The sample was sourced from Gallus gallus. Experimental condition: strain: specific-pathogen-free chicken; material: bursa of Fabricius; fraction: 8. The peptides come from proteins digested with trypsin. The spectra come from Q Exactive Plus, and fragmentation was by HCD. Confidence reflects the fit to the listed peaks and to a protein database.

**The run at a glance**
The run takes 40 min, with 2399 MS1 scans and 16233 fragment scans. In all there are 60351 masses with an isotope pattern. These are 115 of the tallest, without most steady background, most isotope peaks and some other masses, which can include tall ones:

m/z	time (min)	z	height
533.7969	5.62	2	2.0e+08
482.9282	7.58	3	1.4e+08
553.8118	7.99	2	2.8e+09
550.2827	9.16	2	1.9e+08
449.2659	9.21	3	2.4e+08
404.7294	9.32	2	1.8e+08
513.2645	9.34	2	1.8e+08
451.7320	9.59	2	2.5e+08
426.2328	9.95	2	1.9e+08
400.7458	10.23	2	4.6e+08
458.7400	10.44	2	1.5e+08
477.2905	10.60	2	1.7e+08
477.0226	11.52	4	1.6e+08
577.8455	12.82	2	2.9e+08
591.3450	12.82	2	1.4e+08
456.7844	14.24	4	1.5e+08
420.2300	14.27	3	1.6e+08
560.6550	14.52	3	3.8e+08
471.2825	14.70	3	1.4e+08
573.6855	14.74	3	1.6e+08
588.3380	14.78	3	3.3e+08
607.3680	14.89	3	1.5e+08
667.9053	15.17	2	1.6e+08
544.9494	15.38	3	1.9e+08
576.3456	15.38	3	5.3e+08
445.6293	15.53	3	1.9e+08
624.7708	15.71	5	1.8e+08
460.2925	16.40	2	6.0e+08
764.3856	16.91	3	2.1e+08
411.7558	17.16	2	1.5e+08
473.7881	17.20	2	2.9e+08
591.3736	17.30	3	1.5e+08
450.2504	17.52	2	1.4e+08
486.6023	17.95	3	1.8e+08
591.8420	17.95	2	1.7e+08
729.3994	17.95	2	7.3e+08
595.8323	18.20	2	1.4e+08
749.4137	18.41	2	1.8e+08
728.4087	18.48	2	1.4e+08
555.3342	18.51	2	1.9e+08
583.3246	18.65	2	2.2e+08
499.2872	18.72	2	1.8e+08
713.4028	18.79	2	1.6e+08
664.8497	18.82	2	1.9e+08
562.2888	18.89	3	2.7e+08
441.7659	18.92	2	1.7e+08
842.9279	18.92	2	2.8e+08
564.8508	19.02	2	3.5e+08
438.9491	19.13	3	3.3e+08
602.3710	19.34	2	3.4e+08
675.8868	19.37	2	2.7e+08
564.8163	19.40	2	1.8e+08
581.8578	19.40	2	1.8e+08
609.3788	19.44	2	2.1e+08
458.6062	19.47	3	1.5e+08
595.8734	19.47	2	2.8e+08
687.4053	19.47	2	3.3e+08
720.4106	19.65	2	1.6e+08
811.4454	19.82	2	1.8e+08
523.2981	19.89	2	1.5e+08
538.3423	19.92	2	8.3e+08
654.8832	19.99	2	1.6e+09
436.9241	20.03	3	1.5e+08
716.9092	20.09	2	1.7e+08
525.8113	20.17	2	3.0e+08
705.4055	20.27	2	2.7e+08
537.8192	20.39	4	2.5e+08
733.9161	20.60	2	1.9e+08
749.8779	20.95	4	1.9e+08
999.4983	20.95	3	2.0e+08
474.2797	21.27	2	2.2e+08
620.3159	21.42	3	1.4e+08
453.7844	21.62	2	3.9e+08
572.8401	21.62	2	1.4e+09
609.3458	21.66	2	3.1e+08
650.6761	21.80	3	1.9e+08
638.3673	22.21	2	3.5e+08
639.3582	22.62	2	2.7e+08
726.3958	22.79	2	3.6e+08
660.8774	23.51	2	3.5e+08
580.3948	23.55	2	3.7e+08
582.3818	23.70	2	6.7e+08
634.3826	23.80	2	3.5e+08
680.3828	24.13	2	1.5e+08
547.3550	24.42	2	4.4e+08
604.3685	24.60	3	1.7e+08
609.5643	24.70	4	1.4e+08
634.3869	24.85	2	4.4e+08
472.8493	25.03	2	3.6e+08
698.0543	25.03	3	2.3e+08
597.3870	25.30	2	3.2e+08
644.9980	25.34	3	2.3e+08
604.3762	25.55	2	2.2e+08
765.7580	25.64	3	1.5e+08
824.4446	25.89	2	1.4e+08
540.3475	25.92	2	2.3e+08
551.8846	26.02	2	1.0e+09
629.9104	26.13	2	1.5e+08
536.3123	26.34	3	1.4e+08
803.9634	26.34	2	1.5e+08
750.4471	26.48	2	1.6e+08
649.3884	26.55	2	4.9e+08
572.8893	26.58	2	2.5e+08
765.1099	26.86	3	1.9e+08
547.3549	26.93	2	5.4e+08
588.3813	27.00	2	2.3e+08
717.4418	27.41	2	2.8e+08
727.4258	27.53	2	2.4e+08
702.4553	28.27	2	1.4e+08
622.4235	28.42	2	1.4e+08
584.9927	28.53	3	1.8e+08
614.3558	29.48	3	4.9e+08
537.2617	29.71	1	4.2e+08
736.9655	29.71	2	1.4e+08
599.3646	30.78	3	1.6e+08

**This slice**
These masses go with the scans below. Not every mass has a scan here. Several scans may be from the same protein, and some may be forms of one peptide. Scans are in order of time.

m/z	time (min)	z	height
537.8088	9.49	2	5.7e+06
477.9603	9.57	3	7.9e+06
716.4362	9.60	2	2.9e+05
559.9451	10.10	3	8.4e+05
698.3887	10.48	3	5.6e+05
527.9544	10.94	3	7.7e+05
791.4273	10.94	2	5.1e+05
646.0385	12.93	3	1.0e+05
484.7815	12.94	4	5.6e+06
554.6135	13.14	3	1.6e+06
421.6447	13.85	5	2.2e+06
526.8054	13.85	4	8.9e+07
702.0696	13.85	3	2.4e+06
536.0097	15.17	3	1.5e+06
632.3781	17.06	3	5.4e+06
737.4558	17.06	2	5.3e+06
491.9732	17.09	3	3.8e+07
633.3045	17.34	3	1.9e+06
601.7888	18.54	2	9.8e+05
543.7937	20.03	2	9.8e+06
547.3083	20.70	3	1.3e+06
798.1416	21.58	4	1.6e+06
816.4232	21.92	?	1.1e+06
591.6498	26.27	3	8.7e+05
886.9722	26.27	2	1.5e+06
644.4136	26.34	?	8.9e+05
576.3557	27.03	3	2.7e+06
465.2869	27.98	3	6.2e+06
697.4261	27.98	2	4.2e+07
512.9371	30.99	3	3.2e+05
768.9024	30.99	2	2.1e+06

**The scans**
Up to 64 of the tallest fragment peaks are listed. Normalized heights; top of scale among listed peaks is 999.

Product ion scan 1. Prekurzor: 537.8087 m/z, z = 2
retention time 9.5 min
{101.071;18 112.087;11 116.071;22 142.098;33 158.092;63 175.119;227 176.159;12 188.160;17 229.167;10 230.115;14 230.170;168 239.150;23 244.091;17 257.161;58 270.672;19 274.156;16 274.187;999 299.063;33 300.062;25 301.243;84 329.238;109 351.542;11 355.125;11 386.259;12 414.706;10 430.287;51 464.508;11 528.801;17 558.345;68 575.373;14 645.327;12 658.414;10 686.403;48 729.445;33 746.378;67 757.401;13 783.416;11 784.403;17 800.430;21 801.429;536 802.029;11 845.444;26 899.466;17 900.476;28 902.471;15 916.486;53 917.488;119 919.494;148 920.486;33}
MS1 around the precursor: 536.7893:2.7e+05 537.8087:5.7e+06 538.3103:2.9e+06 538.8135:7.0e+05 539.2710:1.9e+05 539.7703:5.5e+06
Top hit: [TMT6plex]-VTQQDVR, 0.80
Protein: Radixin (RDX, Q9PU45), if the peptide is right
Ion assignments: imm(Q) 101.071; imm(R-NH3) 112.087; y1-NH3 158.092; y1 175.119; int TQ 230.115; intact tag 230.170; int QD 244.091; y2-NH3 257.161; y2 274.187; a1 301.243; b1 329.238; b2 430.287; precursor-H2O(2+) 528.801; b3 558.345; y5 645.327; b4 686.403; y6 746.378; b5-H2O 783.416; b5-NH3 784.403; b5 801.429

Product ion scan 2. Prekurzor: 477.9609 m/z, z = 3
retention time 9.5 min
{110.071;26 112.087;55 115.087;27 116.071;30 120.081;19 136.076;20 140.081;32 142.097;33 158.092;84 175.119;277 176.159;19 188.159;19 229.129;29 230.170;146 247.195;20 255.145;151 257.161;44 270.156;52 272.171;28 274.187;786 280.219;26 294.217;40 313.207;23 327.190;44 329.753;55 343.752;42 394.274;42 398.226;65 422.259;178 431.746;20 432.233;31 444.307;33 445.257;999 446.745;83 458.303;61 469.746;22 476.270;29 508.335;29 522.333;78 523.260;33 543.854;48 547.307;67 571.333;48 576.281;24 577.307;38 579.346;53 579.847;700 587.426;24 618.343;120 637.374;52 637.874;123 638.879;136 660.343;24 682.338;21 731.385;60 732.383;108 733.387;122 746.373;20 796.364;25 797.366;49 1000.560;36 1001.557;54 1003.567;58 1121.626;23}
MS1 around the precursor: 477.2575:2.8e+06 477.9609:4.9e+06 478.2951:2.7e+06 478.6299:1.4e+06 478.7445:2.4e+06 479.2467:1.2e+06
Top hit: [TMT6plex]-K[TMT6plex]VTQQDVR, 0.99
Protein: Radixin (RDX, Q9PU45)
Ion assignments: imm(R-NH3) 112.087; y1-NH3 158.092; y1 175.119; intact tag 230.170; y2-NH3 257.161; y2 274.187; b1(2+) 294.217; b2(2+) 343.752; b3(2+) 394.274; b4(2+) 458.303; b5(2+) 522.333; b6-NH3(2+) 571.333; b6(2+) 579.847; b1 587.426; y6 746.373

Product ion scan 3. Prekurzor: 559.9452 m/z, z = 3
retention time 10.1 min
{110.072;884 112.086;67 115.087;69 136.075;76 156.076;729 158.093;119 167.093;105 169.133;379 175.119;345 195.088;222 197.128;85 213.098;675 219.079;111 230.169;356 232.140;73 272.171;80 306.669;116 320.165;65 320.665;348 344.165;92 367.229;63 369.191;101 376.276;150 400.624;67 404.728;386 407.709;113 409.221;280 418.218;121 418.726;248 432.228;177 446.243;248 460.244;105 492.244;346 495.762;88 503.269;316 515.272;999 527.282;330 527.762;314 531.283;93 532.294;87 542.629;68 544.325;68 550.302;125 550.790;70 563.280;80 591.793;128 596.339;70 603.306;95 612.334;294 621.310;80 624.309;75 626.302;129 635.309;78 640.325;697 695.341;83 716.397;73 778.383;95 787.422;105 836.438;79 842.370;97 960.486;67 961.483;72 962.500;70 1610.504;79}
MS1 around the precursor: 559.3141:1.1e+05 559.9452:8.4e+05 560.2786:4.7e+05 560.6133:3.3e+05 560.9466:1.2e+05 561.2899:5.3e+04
Top hit: [TMT6plex]-TDGHPVM[Oxidation]AAGSPVGH, 0.99
Protein: WD repeat domain 36 (WDR36, A0A8V0YDD9)
Ion assignments: imm(H) 110.072; y1 156.076; int PV-CO 169.133; y2-H2O 195.088; int PV 197.128; y2 213.098; int M[Oxidation]A 219.079; intact tag 230.169; b4(2+) 320.665; int PVM[Oxidation] 344.165; b5(2+) 369.191; y4 409.221; b6(2+) 418.726; b2 446.243; b7(2+) 492.244; b3 503.269; b8(2+) 527.762; b9(2+) 563.280; b10(2+) 591.793; a4 612.334; y7 624.309; b11-H2O(2+) 626.302; b11(2+) 635.309; b4 640.325; y8 695.341; y9-CH4SO 778.383; b6 836.438

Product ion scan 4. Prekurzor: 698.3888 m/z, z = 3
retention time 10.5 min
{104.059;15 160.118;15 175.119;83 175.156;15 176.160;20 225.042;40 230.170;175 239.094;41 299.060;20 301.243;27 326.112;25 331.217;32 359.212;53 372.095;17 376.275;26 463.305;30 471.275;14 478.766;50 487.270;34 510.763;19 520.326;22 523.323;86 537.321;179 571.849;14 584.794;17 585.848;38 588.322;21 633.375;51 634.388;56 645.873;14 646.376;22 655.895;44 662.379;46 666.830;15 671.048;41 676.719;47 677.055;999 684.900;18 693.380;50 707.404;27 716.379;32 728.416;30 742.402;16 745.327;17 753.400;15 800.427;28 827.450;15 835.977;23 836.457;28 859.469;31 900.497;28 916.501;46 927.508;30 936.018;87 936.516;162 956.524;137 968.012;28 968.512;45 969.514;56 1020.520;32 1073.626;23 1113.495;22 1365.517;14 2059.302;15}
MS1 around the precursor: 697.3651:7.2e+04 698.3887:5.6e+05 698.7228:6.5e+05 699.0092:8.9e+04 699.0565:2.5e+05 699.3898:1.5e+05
Top hit: [TMT6plex]-EQTQK[TMT6plex]PPESM[Oxidation]SK[TMT6plex], 0.98
Protein: Nuclear speckle splicing regulatory protein 1 (NSRP1, A0A8V1ANF7)
Ion assignments: intact tag 230.170; a1 331.217; b1 359.212; y1 376.275; y2 463.305; y7-CH4SO(2+) 478.766; b2 487.270; y7(2+) 510.763; b5(2+) 537.321; b6(2+) 585.848; b3 588.322; y4-CH4SO 633.375; precursor-CH4SO(3+) 677.055; b4 716.379; b9(2+) 742.402; y11-NH3(2+) 859.469; y7-CH4SO 956.524; y7 1020.520; b5 1073.626

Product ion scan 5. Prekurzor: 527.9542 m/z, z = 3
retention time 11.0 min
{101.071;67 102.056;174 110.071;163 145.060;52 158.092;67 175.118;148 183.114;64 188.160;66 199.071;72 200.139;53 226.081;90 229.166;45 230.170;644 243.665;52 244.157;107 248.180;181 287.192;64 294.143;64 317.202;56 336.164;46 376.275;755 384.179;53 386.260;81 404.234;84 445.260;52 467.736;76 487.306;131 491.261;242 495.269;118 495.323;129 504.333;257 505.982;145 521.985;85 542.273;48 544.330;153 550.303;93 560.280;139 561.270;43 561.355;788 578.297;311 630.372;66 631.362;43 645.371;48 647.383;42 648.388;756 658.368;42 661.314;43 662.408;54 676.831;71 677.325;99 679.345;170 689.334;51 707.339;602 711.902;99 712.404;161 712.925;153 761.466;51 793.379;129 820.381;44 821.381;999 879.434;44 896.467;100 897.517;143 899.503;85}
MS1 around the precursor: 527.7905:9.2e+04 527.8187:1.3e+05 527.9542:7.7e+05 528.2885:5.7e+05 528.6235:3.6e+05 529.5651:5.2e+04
Top hit: [TMT6plex]-SSSSENLSGQK[TMT6plex], 0.99
Protein: Nuclear speckle splicing regulatory protein 1 (NSRP1, A0A8V1ANF7)
Ion assignments: imm(Q) 101.071; imm(E) 102.056; int SG 145.060; intact tag 230.170; y2-NH3(2+) 244.157; b1 317.202; y1 376.275; b2 404.234; y2-NH3 487.306; b3 491.261; y2 504.333; y3-NH3 544.330; a4 550.303; y3 561.355; b4 578.297; y4-H2O 630.372; y4-NH3 631.362; y4 648.388; a5 679.345; b5-H2O 689.334; b5 707.339; y5 761.466; b6 821.381

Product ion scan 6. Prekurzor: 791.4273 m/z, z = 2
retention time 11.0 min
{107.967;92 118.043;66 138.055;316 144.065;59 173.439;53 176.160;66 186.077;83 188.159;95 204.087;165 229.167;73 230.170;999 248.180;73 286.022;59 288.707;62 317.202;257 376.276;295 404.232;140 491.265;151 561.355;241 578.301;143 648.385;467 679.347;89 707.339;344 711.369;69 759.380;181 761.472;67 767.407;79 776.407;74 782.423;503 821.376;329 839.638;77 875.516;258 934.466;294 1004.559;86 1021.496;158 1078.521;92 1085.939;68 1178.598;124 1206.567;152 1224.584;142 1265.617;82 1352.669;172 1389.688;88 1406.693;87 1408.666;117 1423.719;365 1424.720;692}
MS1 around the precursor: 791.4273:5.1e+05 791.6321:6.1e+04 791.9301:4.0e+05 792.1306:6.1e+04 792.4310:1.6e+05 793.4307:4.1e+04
The same neutral mass as scan 5, at another charge and at about the same time. Shared peaks include scan 5's b3, b4, b5, b6, y1, y3, y4 and y5.
Top hit: [TMT6plex]-SSSSENLSGQK[TMT6plex], 0.99
Protein: Nuclear speckle splicing regulatory protein 1 (NSRP1, A0A8V1ANF7)
Ion assignments: intact tag 230.170; b1 317.202; y1 376.276; b2 404.232; b3 491.265; y3 561.355; b4 578.301; y4 648.385; a5 679.347; b5 707.339; y5 761.472; precursor-H2O(2+) 782.423; b6 821.376; y6 875.516; b7 934.466; y7 1004.559; b8 1021.496; b9 1078.521; b10 1206.567

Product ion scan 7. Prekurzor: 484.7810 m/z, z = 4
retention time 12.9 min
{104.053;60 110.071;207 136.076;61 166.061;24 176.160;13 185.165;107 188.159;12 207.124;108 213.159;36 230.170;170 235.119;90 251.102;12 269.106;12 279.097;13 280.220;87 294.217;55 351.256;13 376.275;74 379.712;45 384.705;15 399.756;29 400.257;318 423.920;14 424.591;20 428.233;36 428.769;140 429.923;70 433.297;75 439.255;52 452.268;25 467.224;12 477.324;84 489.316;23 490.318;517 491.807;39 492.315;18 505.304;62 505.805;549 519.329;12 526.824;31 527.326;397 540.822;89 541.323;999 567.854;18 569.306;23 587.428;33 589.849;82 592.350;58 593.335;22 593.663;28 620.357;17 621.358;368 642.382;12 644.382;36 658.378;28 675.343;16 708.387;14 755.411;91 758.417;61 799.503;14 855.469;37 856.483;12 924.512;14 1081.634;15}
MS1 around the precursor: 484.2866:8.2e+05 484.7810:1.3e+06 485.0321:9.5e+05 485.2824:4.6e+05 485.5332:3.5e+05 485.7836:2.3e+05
Top hit: [TMT6plex]-K[TMT6plex]PDGPGAPHMGGK[TMT6plex], 0.99
Protein: RNA-binding protein FUS (Q6J4Y8)
Ion assignments: imm(M) 104.053; imm(H) 110.071; int PH-CO 207.124; intact tag 230.170; int PH 235.119; int HM 269.106; b1(2+) 294.217; y1 376.275; y5(2+) 379.712; b3(2+) 400.257; y6(2+) 428.233; b4(2+) 428.769; y2 433.297; b9(3+) 439.255; y3 490.318; b6(2+) 505.805; b7(2+) 541.323; y10(2+) 569.306; b1 587.428; b8(2+) 589.849; y4 621.358; b9(2+) 658.378; y12(2+) 675.343; y5 758.417; b3 799.503; y6 855.469; b7 1081.634

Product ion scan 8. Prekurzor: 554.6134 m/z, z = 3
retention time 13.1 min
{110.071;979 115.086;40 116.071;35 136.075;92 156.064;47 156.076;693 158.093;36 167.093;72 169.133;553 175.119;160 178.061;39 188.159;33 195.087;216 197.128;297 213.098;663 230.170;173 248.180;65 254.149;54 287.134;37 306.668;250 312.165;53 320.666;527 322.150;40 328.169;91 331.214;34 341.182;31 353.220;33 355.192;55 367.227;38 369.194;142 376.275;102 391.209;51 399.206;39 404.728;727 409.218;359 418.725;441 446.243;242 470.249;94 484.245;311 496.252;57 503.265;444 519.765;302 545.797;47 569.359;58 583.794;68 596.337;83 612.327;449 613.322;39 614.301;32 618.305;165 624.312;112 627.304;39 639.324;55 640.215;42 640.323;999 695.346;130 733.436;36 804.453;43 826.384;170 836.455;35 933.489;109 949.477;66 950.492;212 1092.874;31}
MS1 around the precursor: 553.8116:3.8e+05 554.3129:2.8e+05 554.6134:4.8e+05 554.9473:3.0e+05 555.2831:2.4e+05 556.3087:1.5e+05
Compared with scan 3, the neutral mass is about 16.00 Da lighter. Recurring here: scan 3's b4(2+), b5(2+), b6(2+), y1, y2, y4, y7 and y8. Moved by the same mass, divided by the ion's charge: scan 3's b7(2+) to 484.245, b8(2+) to 519.765, b10(2+) to 583.794, b11(2+) to 627.304.
Top hit: [TMT6plex]-TDGHPVMAAGSPVGH, 0.99
Protein: WD repeat domain 36 (WDR36, A0A8V0YDD9)
Ion assignments: imm(H) 110.071; y1 156.076; int PV-CO 169.133; y2-H2O 195.087; int PV 197.128; y2 213.098; intact tag 230.170; int PVG 254.149; int AAGS 287.134; y3 312.165; b4(2+) 320.666; int PVM 328.169; b1 331.214; int GSPV 341.182; b5(2+) 369.194; y4-H2O 391.209; int PVMA 399.206; y4 409.218; b6(2+) 418.725; b2 446.243; b7(2+) 484.245; y5 496.252; b3 503.265; b8(2+) 519.765; b10(2+) 583.794; a4 612.327; b11-H2O(2+) 618.305; y7 624.312; b11(2+) 627.304; b4 640.323; y8 695.346; y9 826.384; b7-H2O 949.477

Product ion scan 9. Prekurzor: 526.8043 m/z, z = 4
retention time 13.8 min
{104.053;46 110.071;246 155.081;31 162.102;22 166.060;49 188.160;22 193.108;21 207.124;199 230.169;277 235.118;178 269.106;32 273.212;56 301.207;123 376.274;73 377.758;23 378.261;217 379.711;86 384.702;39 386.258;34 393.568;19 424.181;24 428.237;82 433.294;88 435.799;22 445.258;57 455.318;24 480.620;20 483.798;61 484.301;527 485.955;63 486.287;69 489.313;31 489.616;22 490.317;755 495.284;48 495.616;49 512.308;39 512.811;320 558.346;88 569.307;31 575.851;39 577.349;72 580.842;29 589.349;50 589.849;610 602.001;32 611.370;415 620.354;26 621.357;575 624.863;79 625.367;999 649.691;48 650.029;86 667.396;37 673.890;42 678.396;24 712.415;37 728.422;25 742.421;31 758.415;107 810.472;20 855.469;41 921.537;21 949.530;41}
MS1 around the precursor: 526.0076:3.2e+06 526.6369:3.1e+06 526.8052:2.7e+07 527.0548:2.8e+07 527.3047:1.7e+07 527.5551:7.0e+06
Compared with scan 7, the neutral mass is about 168.09 Da heavier. Shared peaks include that scan's y2, y3, y4, y5, y5(2+), y6, y6(2+) and y10(2+). Shifted by that mass, divided by the ion's charge: that scan's b1(2+) to 378.261 (b3(2+) here), b3(2+) to 484.301 (b5(2+) here), b4(2+) to 512.811 (b6(2+) here), b6(2+) to 589.849 (b8(2+) here), b7(2+) to 625.367 (b9(2+) here).
Top hit: [TMT6plex]-APK[TMT6plex]PDGPGAPHMGGK[TMT6plex], 0.99
Protein: RNA-binding protein FUS (Q6J4Y8)
Ion assignments: imm(M) 104.053; imm(H) 110.071; int GP 155.081; int PH-CO 207.124; intact tag 230.169; int PH 235.118; int HM 269.106; a1 273.212; b1 301.207; y1 376.274; b3(2+) 378.261; y5(2+) 379.711; int PDGPG 424.181; y6(2+) 428.237; y2 433.294; int PK[TMT6plex] 455.318; b5(2+) 484.301; y3 490.317; b11(3+) 495.284; b11(3+) isotope 495.616; b6(2+) 512.811; y10(2+) 569.307; b8-H2O(2+) 580.842; b8(2+) 589.849; y14(3+) 602.001; y4 621.357; b9(2+) 625.367; int PK[TMT6plex]PD 667.396; b10(2+) 673.890; b11(2+) 742.421; y5 758.415; y6 855.469

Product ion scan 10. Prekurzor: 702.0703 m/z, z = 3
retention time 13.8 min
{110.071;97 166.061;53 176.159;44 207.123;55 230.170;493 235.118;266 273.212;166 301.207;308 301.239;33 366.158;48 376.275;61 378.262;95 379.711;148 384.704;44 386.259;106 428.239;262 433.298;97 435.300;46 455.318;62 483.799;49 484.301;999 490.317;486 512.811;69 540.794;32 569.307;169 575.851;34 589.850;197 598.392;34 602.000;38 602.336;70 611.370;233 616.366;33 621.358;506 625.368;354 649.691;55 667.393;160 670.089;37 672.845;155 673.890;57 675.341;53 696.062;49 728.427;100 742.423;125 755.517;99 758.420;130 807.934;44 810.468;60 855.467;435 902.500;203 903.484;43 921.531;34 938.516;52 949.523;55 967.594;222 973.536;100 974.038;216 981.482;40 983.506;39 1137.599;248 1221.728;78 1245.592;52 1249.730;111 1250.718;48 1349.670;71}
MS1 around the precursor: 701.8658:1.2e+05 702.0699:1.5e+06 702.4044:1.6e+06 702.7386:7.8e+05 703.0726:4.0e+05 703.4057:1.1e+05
The same neutral mass as scan 9, in a different charge state and at about the same time. Recurring here: scan 9's y3, y4, y5, y5(2+), y6, y6(2+), y10(2+) and y14(3+).
Top hit: [TMT6plex]-APK[TMT6plex]PDGPGAPHMGGK[TMT6plex], 0.99
Protein: RNA-binding protein FUS (Q6J4Y8)
Ion assignments: imm(H) 110.071; int PH-CO 207.123; intact tag 230.170; int PH 235.118; a1 273.212; b1 301.207; int PHM 366.158; y1 376.275; b3(2+) 378.262; y5(2+) 379.711; y6(2+) 428.239; y2 433.298; int PK[TMT6plex] 455.318; b5(2+) 484.301; y3 490.317; b6(2+) 512.811; y9(2+) 540.794; y10(2+) 569.307; b8(2+) 589.850; y14(3+) 602.000; y14(3+) isotope 602.336; b9-H2O(2+) 616.366; y4 621.358; b9(2+) 625.368; int PK[TMT6plex]PD 667.393; b10(2+) 673.890; y12(2+) 675.341; precursor-H2O(3+) 696.062; b11(2+) 742.423; b3 755.517; y5 758.420; y6 855.467; y14(2+) 902.500; b5 967.594; y10 1137.599; a9 1221.728; b9 1249.730; y12 1349.670

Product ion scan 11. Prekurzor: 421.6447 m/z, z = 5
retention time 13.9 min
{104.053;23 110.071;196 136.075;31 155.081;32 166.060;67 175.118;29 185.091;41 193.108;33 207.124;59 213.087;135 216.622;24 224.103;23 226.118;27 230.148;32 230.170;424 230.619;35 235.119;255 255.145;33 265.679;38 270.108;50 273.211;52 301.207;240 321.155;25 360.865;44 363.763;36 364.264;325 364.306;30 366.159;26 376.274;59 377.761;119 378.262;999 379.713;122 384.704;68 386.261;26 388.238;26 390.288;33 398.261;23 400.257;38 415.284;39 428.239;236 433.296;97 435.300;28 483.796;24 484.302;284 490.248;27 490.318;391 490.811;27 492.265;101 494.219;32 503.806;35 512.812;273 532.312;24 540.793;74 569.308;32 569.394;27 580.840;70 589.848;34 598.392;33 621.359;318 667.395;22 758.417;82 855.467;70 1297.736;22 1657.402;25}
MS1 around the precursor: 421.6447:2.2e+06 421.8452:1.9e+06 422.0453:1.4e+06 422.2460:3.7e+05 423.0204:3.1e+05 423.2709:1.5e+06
The same neutral mass as scan 9, in a different charge state and at about the same time. Recurring here: that scan's y2, y3, y4, y5, y5(2+), y6, y6(2+) and y10(2+).
Top hit: [TMT6plex]-APK[TMT6plex]PDGPGAPHMGGK[TMT6plex], 0.99
Protein: RNA-binding protein FUS (Q6J4Y8)
Ion assignments: imm(M) 104.053; imm(H) 110.071; int GP 155.081; int PD-CO 185.091; int PH-CO 207.124; int PD 213.087; int PGA 226.118; intact tag 230.170; int PH 235.119; int PDG 270.108; a1 273.211; b1 301.207; y9(3+) 360.865; int PHM 366.159; y1 376.274; b3(2+) 378.262; y5(2+) 379.713; b2 398.261; y2-H2O 415.284; y6(2+) 428.239; y2 433.296; b5(2+) 484.302; y3 490.318; y8(2+) 492.265; b6-H2O(2+) 503.806; b6(2+) 512.812; y9(2+) 540.793; y10(2+) 569.308; b8-H2O(2+) 580.840; b8(2+) 589.848; y4 621.359; int PK[TMT6plex]PD 667.395; y5 758.417; y6 855.467

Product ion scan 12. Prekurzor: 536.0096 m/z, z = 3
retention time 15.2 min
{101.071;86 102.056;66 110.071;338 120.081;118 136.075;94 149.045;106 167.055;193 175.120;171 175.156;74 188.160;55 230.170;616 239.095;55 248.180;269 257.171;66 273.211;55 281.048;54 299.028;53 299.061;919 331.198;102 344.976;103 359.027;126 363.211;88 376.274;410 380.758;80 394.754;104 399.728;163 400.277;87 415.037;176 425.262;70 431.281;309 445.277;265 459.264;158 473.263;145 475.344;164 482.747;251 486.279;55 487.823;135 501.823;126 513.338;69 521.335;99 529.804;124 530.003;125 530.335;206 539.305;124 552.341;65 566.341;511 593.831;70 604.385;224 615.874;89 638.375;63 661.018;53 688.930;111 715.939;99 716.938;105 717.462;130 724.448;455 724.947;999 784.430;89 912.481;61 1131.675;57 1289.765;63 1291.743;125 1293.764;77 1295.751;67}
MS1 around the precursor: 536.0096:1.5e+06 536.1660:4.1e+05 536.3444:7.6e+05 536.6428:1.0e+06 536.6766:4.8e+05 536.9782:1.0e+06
Top hit: [TMT6plex]-K[TMT6plex]SNTLEVK[TMT6plex], 0.98
Protein: Transcription initiation factor TFIID subunit 12 (TAF12, A0A8V0YTS2)
Ion assignments: imm(E) 102.056; intact tag 230.170; y1 376.274; b3(2+) 394.754; b4(2+) 445.277; y2 475.344; b5(2+) 501.823; precursor-H2O(3+) 530.003; precursor-NH3(3+) 530.335; b6(2+) 566.341; y3 604.385; b7(2+) 615.874; y4 717.462; b6 1131.675

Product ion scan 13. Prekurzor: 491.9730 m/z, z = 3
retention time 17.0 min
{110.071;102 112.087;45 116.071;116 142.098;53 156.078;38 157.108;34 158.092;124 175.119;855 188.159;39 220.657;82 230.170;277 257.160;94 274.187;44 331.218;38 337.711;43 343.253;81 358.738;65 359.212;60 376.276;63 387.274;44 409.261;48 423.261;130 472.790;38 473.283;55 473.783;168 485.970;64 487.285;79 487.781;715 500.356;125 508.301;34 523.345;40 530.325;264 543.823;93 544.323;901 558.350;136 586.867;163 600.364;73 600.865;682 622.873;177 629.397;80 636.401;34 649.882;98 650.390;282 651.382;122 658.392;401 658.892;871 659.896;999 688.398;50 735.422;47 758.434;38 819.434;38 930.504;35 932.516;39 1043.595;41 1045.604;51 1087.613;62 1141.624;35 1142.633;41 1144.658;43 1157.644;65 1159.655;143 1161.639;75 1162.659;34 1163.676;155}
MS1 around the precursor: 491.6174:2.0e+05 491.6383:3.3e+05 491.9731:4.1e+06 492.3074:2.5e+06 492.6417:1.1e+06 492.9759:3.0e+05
Top hit: [TMT6plex]-EK[TMT6plex]EELLVR, 0.99
Protein: a variant or close relative of Radixin (RDX, Q9PU45)
Ion assignments: imm(R-NH3) 112.087; y1-H2O 157.108; y1-NH3 158.092; y1 175.119; intact tag 230.170; y2-NH3 257.160; y2 274.187; a1 331.218; b2(2+) 358.738; b1 359.212; y3 387.274; b3(2+) 423.261; precursor-H2O(3+) 485.970; b4(2+) 487.781; y4 500.356; b5(2+) 544.323; y7(2+) 558.350; b6(2+) 600.865; y5 629.397; y6 758.434

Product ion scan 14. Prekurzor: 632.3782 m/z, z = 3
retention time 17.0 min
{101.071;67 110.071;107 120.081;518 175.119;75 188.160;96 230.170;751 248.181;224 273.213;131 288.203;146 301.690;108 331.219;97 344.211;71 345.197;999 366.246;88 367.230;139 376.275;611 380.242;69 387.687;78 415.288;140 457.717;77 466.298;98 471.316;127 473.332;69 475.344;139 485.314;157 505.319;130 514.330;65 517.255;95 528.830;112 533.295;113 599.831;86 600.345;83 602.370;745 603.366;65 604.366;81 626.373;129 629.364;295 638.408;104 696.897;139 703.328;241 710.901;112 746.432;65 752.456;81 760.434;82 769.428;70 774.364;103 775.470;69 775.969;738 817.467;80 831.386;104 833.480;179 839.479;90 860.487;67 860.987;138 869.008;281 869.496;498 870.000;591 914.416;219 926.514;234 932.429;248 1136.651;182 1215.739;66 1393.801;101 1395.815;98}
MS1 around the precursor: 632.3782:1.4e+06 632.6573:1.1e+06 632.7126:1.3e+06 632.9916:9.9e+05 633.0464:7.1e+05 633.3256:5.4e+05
Top hit: [TMT6plex]-N[Deamidated]GK[TMT6plex]PISSNYVK[TMT6plex], 0.99
Protein: ATP-dependent 6-phosphofructokinase (PFKL, A0A8V0ZTG8)
Ion assignments: intact tag 230.170; b1 345.197; y1 376.275; b3(2+) 380.242; y2 475.344; b5(2+) 485.314; b6(2+) 528.830; precursor-H2O(3+) 626.373; b8(2+) 629.364; y3 638.408; b9(2+) 710.901; y4 752.456; b10(2+) 760.434; y10(2+) 775.969; y5 839.479; y6 926.514; y8 1136.651

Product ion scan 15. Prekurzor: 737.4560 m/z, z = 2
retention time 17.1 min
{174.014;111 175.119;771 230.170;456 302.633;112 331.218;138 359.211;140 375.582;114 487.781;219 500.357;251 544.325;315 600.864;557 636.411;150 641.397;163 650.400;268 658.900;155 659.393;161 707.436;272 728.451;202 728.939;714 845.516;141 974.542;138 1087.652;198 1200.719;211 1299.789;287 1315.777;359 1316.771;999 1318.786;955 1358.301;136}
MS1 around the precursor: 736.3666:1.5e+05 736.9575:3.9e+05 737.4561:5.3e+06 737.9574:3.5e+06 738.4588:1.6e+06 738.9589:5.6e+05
The same neutral mass as scan 13, at another charge and at about the same time. Recurring here: scan 13's b1, b4(2+), b5(2+), b6(2+), y1 and y4.
Top hit: [TMT6plex]-EK[TMT6plex]EELLVR, 0.95
Protein: a variant or close relative of Radixin (RDX, Q9PU45)
Ion assignments: y1 175.119; intact tag 230.170; a1 331.218; b1 359.211; b4(2+) 487.781; y4 500.357; b5(2+) 544.325; b6(2+) 600.864; b7-H2O(2+) 641.397; b7(2+) 650.400; precursor-H2O(2+) 728.451; precursor-NH3(2+) 728.939; b3 845.516; b4 974.542; b5 1087.652; b6 1200.719; b7 1299.789

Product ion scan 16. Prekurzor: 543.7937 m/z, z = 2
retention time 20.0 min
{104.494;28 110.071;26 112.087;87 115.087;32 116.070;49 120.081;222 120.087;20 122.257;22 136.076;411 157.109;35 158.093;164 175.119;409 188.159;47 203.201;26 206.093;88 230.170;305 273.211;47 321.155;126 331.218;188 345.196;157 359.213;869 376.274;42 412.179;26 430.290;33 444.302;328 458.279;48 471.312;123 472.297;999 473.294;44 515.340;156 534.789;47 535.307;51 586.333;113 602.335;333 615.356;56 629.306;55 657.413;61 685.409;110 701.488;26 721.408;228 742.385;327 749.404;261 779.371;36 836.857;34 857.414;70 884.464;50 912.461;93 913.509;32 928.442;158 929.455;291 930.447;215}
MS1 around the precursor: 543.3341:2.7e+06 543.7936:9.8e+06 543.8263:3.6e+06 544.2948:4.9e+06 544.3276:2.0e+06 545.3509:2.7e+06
Top hit: [TMT6plex]-DLSGFYR, 0.95
Protein: Nuclear speckle splicing regulatory protein 1 (NSRP1, A0A8V1ANF7)
Ion assignments: imm(R-NH3) 112.087; imm(F) 120.081; imm(Y) 136.076; y1-H2O 157.109; y1-NH3 158.093; y1 175.119; intact tag 230.170; y2-NH3 321.155; b1 345.196; a2 430.290; b2 458.279; precursor-H2O(2+) 534.789; b4 602.335; y5 629.306; a5 721.408; y6 742.385; b5 749.404; b6 912.461

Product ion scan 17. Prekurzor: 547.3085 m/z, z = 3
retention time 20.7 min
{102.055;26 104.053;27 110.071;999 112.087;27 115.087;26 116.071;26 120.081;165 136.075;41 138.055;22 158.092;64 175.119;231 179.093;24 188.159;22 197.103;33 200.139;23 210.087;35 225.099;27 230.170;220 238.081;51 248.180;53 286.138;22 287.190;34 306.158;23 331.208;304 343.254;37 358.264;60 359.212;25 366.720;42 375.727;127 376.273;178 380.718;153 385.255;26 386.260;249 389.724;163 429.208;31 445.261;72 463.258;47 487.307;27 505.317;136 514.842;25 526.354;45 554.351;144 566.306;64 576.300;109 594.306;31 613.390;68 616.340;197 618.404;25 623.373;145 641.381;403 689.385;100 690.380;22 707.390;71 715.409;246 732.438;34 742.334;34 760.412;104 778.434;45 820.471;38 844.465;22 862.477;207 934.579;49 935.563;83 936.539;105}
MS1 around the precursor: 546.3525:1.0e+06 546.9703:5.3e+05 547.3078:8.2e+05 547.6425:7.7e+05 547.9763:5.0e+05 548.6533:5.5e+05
Top hit: [TMT6plex]-GVPASHFVGIDGVR, 0.99
Protein: Cadherin domain-containing protein (A0A8V0Y963)
Ion assignments: imm(H) 110.071; imm(R-NH3) 112.087; imm(F) 120.081; y1-NH3 158.092; y1 175.119; int SH-CO 197.103; int SH 225.099; intact tag 230.170; int GID 286.138; b1 287.190; y3 331.208; a2 358.264; b6-H2O(2+) 380.718; b2 386.260; b6(2+) 389.724; y4-NH3 429.208; b7(2+) 463.258; a4 526.354; b4 554.351; a5 613.390; y6 616.340; b5-H2O 623.373; b5 641.381; y7 715.409; b6 778.434; y8-H2O 844.465; y8 862.477

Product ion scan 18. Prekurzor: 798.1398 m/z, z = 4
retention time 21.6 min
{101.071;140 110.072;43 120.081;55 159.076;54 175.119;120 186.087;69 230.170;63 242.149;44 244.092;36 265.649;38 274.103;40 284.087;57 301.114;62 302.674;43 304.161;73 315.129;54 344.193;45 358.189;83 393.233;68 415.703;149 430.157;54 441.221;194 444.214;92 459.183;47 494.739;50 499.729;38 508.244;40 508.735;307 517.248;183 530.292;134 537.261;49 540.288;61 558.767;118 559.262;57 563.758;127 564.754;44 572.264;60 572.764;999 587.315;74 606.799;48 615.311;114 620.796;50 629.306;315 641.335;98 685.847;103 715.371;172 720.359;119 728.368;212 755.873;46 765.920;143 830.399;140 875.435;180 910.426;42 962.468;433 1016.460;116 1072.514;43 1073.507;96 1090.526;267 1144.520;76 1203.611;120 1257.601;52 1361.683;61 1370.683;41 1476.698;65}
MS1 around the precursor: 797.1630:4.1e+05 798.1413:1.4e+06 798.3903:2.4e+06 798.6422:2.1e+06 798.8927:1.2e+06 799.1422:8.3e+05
Top hit: [TMT6plex]-YHGQN[Deamidated]GEQILSAGQDGTLQSFSTVHER, 0.99
Protein: WD repeat domain 36 (WDR36, A0A8V0YDD9)
Ion assignments: imm(Q) 101.071; imm(H) 110.072; imm(F) 120.081; int SA 159.076; y1 175.119; int GQ 186.087; intact tag 230.170; int QI 242.149; int QN[Deamidated] 244.092; b2(2+) 265.649; int DGT 274.103; int GQN[Deamidated] 301.114; y2 304.161; int GEQ 315.129; b4(2+) 358.189; b1 393.233; b5(2+) 415.703; int QN[Deamidated]GE 430.157; y3 441.221; b6(2+) 444.214; b7-H2O(2+) 499.729; b7(2+) 508.735; b2 530.292; y4 540.288; b8-H2O(2+) 563.758; b8(2+) 572.764; b3 587.315; b9-NH3(2+) 620.796; b9(2+) 629.306; y5 641.335; b10(2+) 685.847; b4 715.371; b11-H2O(2+) 720.359; y6 728.368; b12-H2O(2+) 755.873; b5 830.399; y7 875.435; y17(2+) 910.426; y8 962.468; b7 1016.460; y9-H2O 1072.514; y9-NH3 1073.507; y9 1090.526; b8 1144.520; y10 1203.611; b9 1257.601; y12 1361.683; b10 1370.683; y13 1476.698

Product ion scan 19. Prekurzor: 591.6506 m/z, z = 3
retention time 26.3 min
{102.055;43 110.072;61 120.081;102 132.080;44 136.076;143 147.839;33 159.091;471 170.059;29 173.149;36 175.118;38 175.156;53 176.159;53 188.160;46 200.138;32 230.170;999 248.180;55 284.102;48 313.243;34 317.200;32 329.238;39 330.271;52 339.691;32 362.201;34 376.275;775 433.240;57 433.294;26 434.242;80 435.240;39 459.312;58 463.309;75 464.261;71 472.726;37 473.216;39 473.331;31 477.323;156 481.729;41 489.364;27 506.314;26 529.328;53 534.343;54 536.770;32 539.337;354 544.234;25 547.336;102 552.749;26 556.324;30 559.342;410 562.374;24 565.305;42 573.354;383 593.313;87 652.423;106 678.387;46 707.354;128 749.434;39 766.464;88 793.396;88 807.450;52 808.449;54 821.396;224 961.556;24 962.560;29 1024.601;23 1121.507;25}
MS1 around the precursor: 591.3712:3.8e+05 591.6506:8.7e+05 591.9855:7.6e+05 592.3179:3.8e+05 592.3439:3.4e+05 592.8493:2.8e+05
Top hit: [TMT6plex]-SFENNWNIYK[TMT6plex], 0.99
Protein: ATP-dependent 6-phosphofructokinase (PFKL, A0A8V0ZTG8)
Ion assignments: imm(E) 102.055; imm(F) 120.081; imm(Y) 136.076; imm(W) 159.091; intact tag 230.170; b1 317.200; y1 376.275; y2 539.337; b3 593.313; y3 652.423; b4 707.354; y4-NH3 749.434; y4 766.464; a5 793.396; b5 821.396

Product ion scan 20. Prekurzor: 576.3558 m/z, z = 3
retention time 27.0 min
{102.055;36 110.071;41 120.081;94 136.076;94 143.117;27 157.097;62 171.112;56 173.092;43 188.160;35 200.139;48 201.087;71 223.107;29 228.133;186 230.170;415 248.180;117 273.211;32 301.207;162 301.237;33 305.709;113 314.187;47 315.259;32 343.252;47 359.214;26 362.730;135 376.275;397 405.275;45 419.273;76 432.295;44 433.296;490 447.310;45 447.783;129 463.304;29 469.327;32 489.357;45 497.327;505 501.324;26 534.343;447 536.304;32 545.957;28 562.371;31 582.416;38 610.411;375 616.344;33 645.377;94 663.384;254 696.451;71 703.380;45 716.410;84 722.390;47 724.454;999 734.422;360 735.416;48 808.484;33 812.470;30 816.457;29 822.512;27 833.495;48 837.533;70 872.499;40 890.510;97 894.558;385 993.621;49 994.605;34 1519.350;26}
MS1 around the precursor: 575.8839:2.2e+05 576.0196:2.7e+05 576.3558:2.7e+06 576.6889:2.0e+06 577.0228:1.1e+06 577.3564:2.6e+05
Top hit: [TMT6plex]-APVINIGVAETGK[TMT6plex], 0.99
Protein: Transducin beta like 2 (TBL2, A0A8V1AMI7)
Ion assignments: imm(E) 102.055; int IG-CO 143.117; int GV 157.097; int IG 171.112; int AE-CO 173.092; int IN-CO 200.139; int AE 201.087; int IN 228.133; intact tag 230.170; a1 273.211; b1 301.207; y1 376.275; y2 433.296; b3 497.327; y3 534.343; a4 582.416; b4 610.411; y4-H2O 645.377; y4 663.384; y5-H2O 716.410; b5 724.454; y5 734.422; y6-NH3 816.457; y6 833.495; b6 837.533; y7-H2O 872.499; y7 890.510; b7 894.558; b8 993.621

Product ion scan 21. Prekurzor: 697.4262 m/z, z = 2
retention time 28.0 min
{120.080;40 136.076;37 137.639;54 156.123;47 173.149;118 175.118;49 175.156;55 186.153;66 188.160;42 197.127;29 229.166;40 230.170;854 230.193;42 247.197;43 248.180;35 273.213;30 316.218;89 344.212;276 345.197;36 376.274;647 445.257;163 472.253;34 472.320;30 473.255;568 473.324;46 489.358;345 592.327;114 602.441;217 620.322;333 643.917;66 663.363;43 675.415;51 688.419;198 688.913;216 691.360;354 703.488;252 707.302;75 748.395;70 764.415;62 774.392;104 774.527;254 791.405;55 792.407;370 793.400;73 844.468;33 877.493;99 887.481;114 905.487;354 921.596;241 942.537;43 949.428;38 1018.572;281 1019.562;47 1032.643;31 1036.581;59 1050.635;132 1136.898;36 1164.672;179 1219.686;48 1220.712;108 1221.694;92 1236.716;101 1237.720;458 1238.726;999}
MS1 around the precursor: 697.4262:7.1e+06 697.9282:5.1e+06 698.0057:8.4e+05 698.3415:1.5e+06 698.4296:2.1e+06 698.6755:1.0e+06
Top hit: [TMT6plex]-NEFATLLK[TMT6plex], 0.99
Protein: EF-hand domain-containing protein (A0A8V1AG73)
Ion assignments: imm(F) 120.080; intact tag 230.170; a1 316.218; b1 344.212; y1 376.274; a2 445.257; b2 473.255; y2 489.358; a3 592.327; y3 602.441; b3 620.322; a4 663.363; precursor-H2O(2+) 688.419; precursor-NH3(2+) 688.913; b4 691.360; y4 703.488; a5 764.415; b5-H2O 774.392; y5 774.527; b5 792.407; a6 877.493; b6-H2O 887.481; b6 905.487; y6 921.596; b7 1018.572; y7 1050.635
Probable co-eluting peptide: [TMT6plex]-MEC[Carbamidomethyl]GLEPVVQQDIAIR (3+), giving y1 175.118; y4 472.320; b4 707.302; y8 942.537; b6 949.428

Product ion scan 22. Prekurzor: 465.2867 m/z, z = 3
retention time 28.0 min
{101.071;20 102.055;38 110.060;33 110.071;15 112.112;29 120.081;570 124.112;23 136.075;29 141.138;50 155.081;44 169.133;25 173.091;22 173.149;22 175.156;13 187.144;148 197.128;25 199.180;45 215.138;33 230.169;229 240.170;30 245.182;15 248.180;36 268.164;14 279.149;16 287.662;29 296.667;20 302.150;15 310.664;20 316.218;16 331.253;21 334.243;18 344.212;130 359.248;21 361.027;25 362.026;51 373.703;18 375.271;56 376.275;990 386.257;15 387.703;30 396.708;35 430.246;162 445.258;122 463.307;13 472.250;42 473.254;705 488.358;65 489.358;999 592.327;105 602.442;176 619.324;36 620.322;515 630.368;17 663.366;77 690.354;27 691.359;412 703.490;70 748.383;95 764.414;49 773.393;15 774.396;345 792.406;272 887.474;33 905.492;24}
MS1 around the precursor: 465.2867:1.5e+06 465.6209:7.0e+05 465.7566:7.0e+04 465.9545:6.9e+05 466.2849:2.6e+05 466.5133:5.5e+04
The same neutral mass as scan 21, in a different charge state and at about the same time. Shared peaks include scan 21's b3, b4, b5, b6, y1, y2, y3 and y4.
Top hit: [TMT6plex]-NEFATLLK[TMT6plex], 0.99
Protein: EF-hand domain-containing protein (A0A8V1AG73)
Ion assignments: imm(E) 102.055; imm(F) 120.081; int AT-H2O 155.081; int AT 173.091; int TL-CO 187.144; int TL-H2O 197.128; int TL 215.138; intact tag 230.169; y2(2+) 245.182; a1 316.218; b1 344.212; y1-NH3 359.248; y1 376.275; a2 445.258; b2 473.254; y2 489.358; a3 592.327; y3 602.442; b3 620.322; a4 663.366; b4 691.359; y4 703.490; a5 764.414; b5-H2O 774.396; b5 792.406; b6-H2O 887.474; b6 905.492

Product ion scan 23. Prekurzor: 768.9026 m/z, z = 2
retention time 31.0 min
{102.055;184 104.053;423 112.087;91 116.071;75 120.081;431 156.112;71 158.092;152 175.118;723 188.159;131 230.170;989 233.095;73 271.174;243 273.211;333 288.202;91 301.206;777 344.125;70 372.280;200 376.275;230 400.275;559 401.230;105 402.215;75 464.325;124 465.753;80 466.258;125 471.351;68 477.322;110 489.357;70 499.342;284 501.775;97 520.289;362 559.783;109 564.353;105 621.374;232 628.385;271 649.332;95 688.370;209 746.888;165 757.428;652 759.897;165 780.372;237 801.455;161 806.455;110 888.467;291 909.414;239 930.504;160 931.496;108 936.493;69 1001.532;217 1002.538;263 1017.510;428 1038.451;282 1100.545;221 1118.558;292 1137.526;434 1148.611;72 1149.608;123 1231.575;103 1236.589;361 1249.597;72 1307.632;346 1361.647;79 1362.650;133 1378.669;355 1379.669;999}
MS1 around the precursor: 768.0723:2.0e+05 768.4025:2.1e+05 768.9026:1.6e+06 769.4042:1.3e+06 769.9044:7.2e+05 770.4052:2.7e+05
Top hit: [TMT6plex]-AVVEEMETMLR, 0.99
Protein: Transducin beta like 2 (TBL2, A0A8V1AMI7)
Ion assignments: imm(E) 102.055; imm(M) 104.053; imm(R-NH3) 112.087; y1-NH3 158.092; y1 175.118; intact tag 230.170; int TM 233.095; y2-NH3 271.174; a1 273.211; y2 288.202; b1 301.206; a2 372.280; b2 400.275; y3-H2O 401.230; y3-NH3 402.215; a3 471.351; b3 499.342; y4 520.289; b4 628.385; y5 649.332; b5 757.428; precursor-H2O(2+) 759.897; y6 780.372; b6 888.467; y7 909.414; b7 1017.510; y8 1038.451; b8-H2O 1100.545; b8 1118.558; y9 1137.526; y10 1236.589; b9 1249.597

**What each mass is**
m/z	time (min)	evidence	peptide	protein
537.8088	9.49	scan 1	[TMT6plex]-VTQQDVR (uncertain)	RDX, if the peptide is right
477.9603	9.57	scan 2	[TMT6plex]-K[TMT6plex]VTQQDVR	RDX
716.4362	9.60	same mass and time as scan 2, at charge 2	[TMT6plex]-K[TMT6plex]VTQQDVR	RDX
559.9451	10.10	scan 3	[TMT6plex]-TDGHPVM[Oxidation]AAGSPVGH	WDR36
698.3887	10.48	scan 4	[TMT6plex]-EQTQK[TMT6plex]PPESM[Oxidation]SK[TMT6plex]	NSRP1
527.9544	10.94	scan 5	[TMT6plex]-SSSSENLSGQK[TMT6plex]	NSRP1
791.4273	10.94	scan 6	[TMT6plex]-SSSSENLSGQK[TMT6plex]	NSRP1
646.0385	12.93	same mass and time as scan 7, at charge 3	[TMT6plex]-K[TMT6plex]PDGPGAPHMGGK[TMT6plex]	RNA-binding protein FUS (Q6J4Y8)
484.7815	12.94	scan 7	[TMT6plex]-K[TMT6plex]PDGPGAPHMGGK[TMT6plex]	RNA-binding protein FUS (Q6J4Y8)
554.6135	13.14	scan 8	[TMT6plex]-TDGHPVMAAGSPVGH	WDR36
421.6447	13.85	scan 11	[TMT6plex]-APK[TMT6plex]PDGPGAPHMGGK[TMT6plex]	RNA-binding protein FUS (Q6J4Y8)
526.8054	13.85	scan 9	[TMT6plex]-APK[TMT6plex]PDGPGAPHMGGK[TMT6plex]	RNA-binding protein FUS (Q6J4Y8)
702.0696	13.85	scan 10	[TMT6plex]-APK[TMT6plex]PDGPGAPHMGGK[TMT6plex]	RNA-binding protein FUS (Q6J4Y8)
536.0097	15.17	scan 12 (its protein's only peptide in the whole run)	[TMT6plex]-K[TMT6plex]SNTLEVK[TMT6plex]	TAF12 (rests on one peptide)
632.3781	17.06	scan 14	[TMT6plex]-N[Deamidated]GK[TMT6plex]PISSNYVK[TMT6plex]	PFKL
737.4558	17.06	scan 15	[TMT6plex]-EK[TMT6plex]EELLVR	a variant or close relative of RDX
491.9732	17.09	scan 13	[TMT6plex]-EK[TMT6plex]EELLVR	a variant or close relative of RDX
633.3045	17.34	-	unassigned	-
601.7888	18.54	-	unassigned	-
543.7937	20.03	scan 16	[TMT6plex]-DLSGFYR	NSRP1
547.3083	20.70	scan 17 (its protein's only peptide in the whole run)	[TMT6plex]-GVPASHFVGIDGVR	Cadherin domain-containing protein (A0A8V0Y963) (rests on one peptide)
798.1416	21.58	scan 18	[TMT6plex]-YHGQN[Deamidated]GEQILSAGQDGTLQSFSTVHER	WDR36
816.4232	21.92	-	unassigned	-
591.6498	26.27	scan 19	[TMT6plex]-SFENNWNIYK[TMT6plex]	PFKL
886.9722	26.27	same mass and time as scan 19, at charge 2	[TMT6plex]-SFENNWNIYK[TMT6plex]	PFKL
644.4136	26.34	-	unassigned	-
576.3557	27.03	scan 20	[TMT6plex]-APVINIGVAETGK[TMT6plex]	TBL2
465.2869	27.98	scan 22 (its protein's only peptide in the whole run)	[TMT6plex]-NEFATLLK[TMT6plex]	EF-hand domain-containing protein (A0A8V1AG73) (rests on one peptide)
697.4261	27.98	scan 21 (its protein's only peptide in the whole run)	[TMT6plex]-NEFATLLK[TMT6plex]	EF-hand domain-containing protein (A0A8V1AG73) (rests on one peptide)
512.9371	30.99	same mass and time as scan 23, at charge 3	[TMT6plex]-AVVEEMETMLR	TBL2
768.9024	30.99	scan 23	[TMT6plex]-AVVEEMETMLR	TBL2

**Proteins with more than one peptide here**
- Scans 2, 13 and 15: 2 peptides of Radixin (RDX, Q9PU45) or of its close relatives. Scan 1 may belong here too.
- Scans 3, 8 and 18: 2 peptides of WD repeat domain 36 (WDR36, A0A8V0YDD9). These scans cover residues 320-334 and 408-434 of its 972 residues.
- Scans 4, 5, 6 and 16: 3 peptides of Nuclear speckle splicing regulatory protein 1 (NSRP1, A0A8V1ANF7). These scans cover residues 178-184, 478-488 and 500-511 of its 547 residues.
- Scans 7, 9, 10 and 11: 2 peptides of RNA-binding protein FUS (Q6J4Y8). These scans cover residues 415-429 of its 504 residues.
- Scans 14 and 19: 2 peptides of ATP-dependent 6-phosphofructokinase (PFKL, A0A8V0ZTG8). These scans cover residues 276-286 and 383-392 of its 786 residues.
- Scans 20 and 23: 2 peptides of Transducin beta like 2 (TBL2, A0A8V1AMI7). These scans cover residues 185-197 and 400-410 of its 440 residues.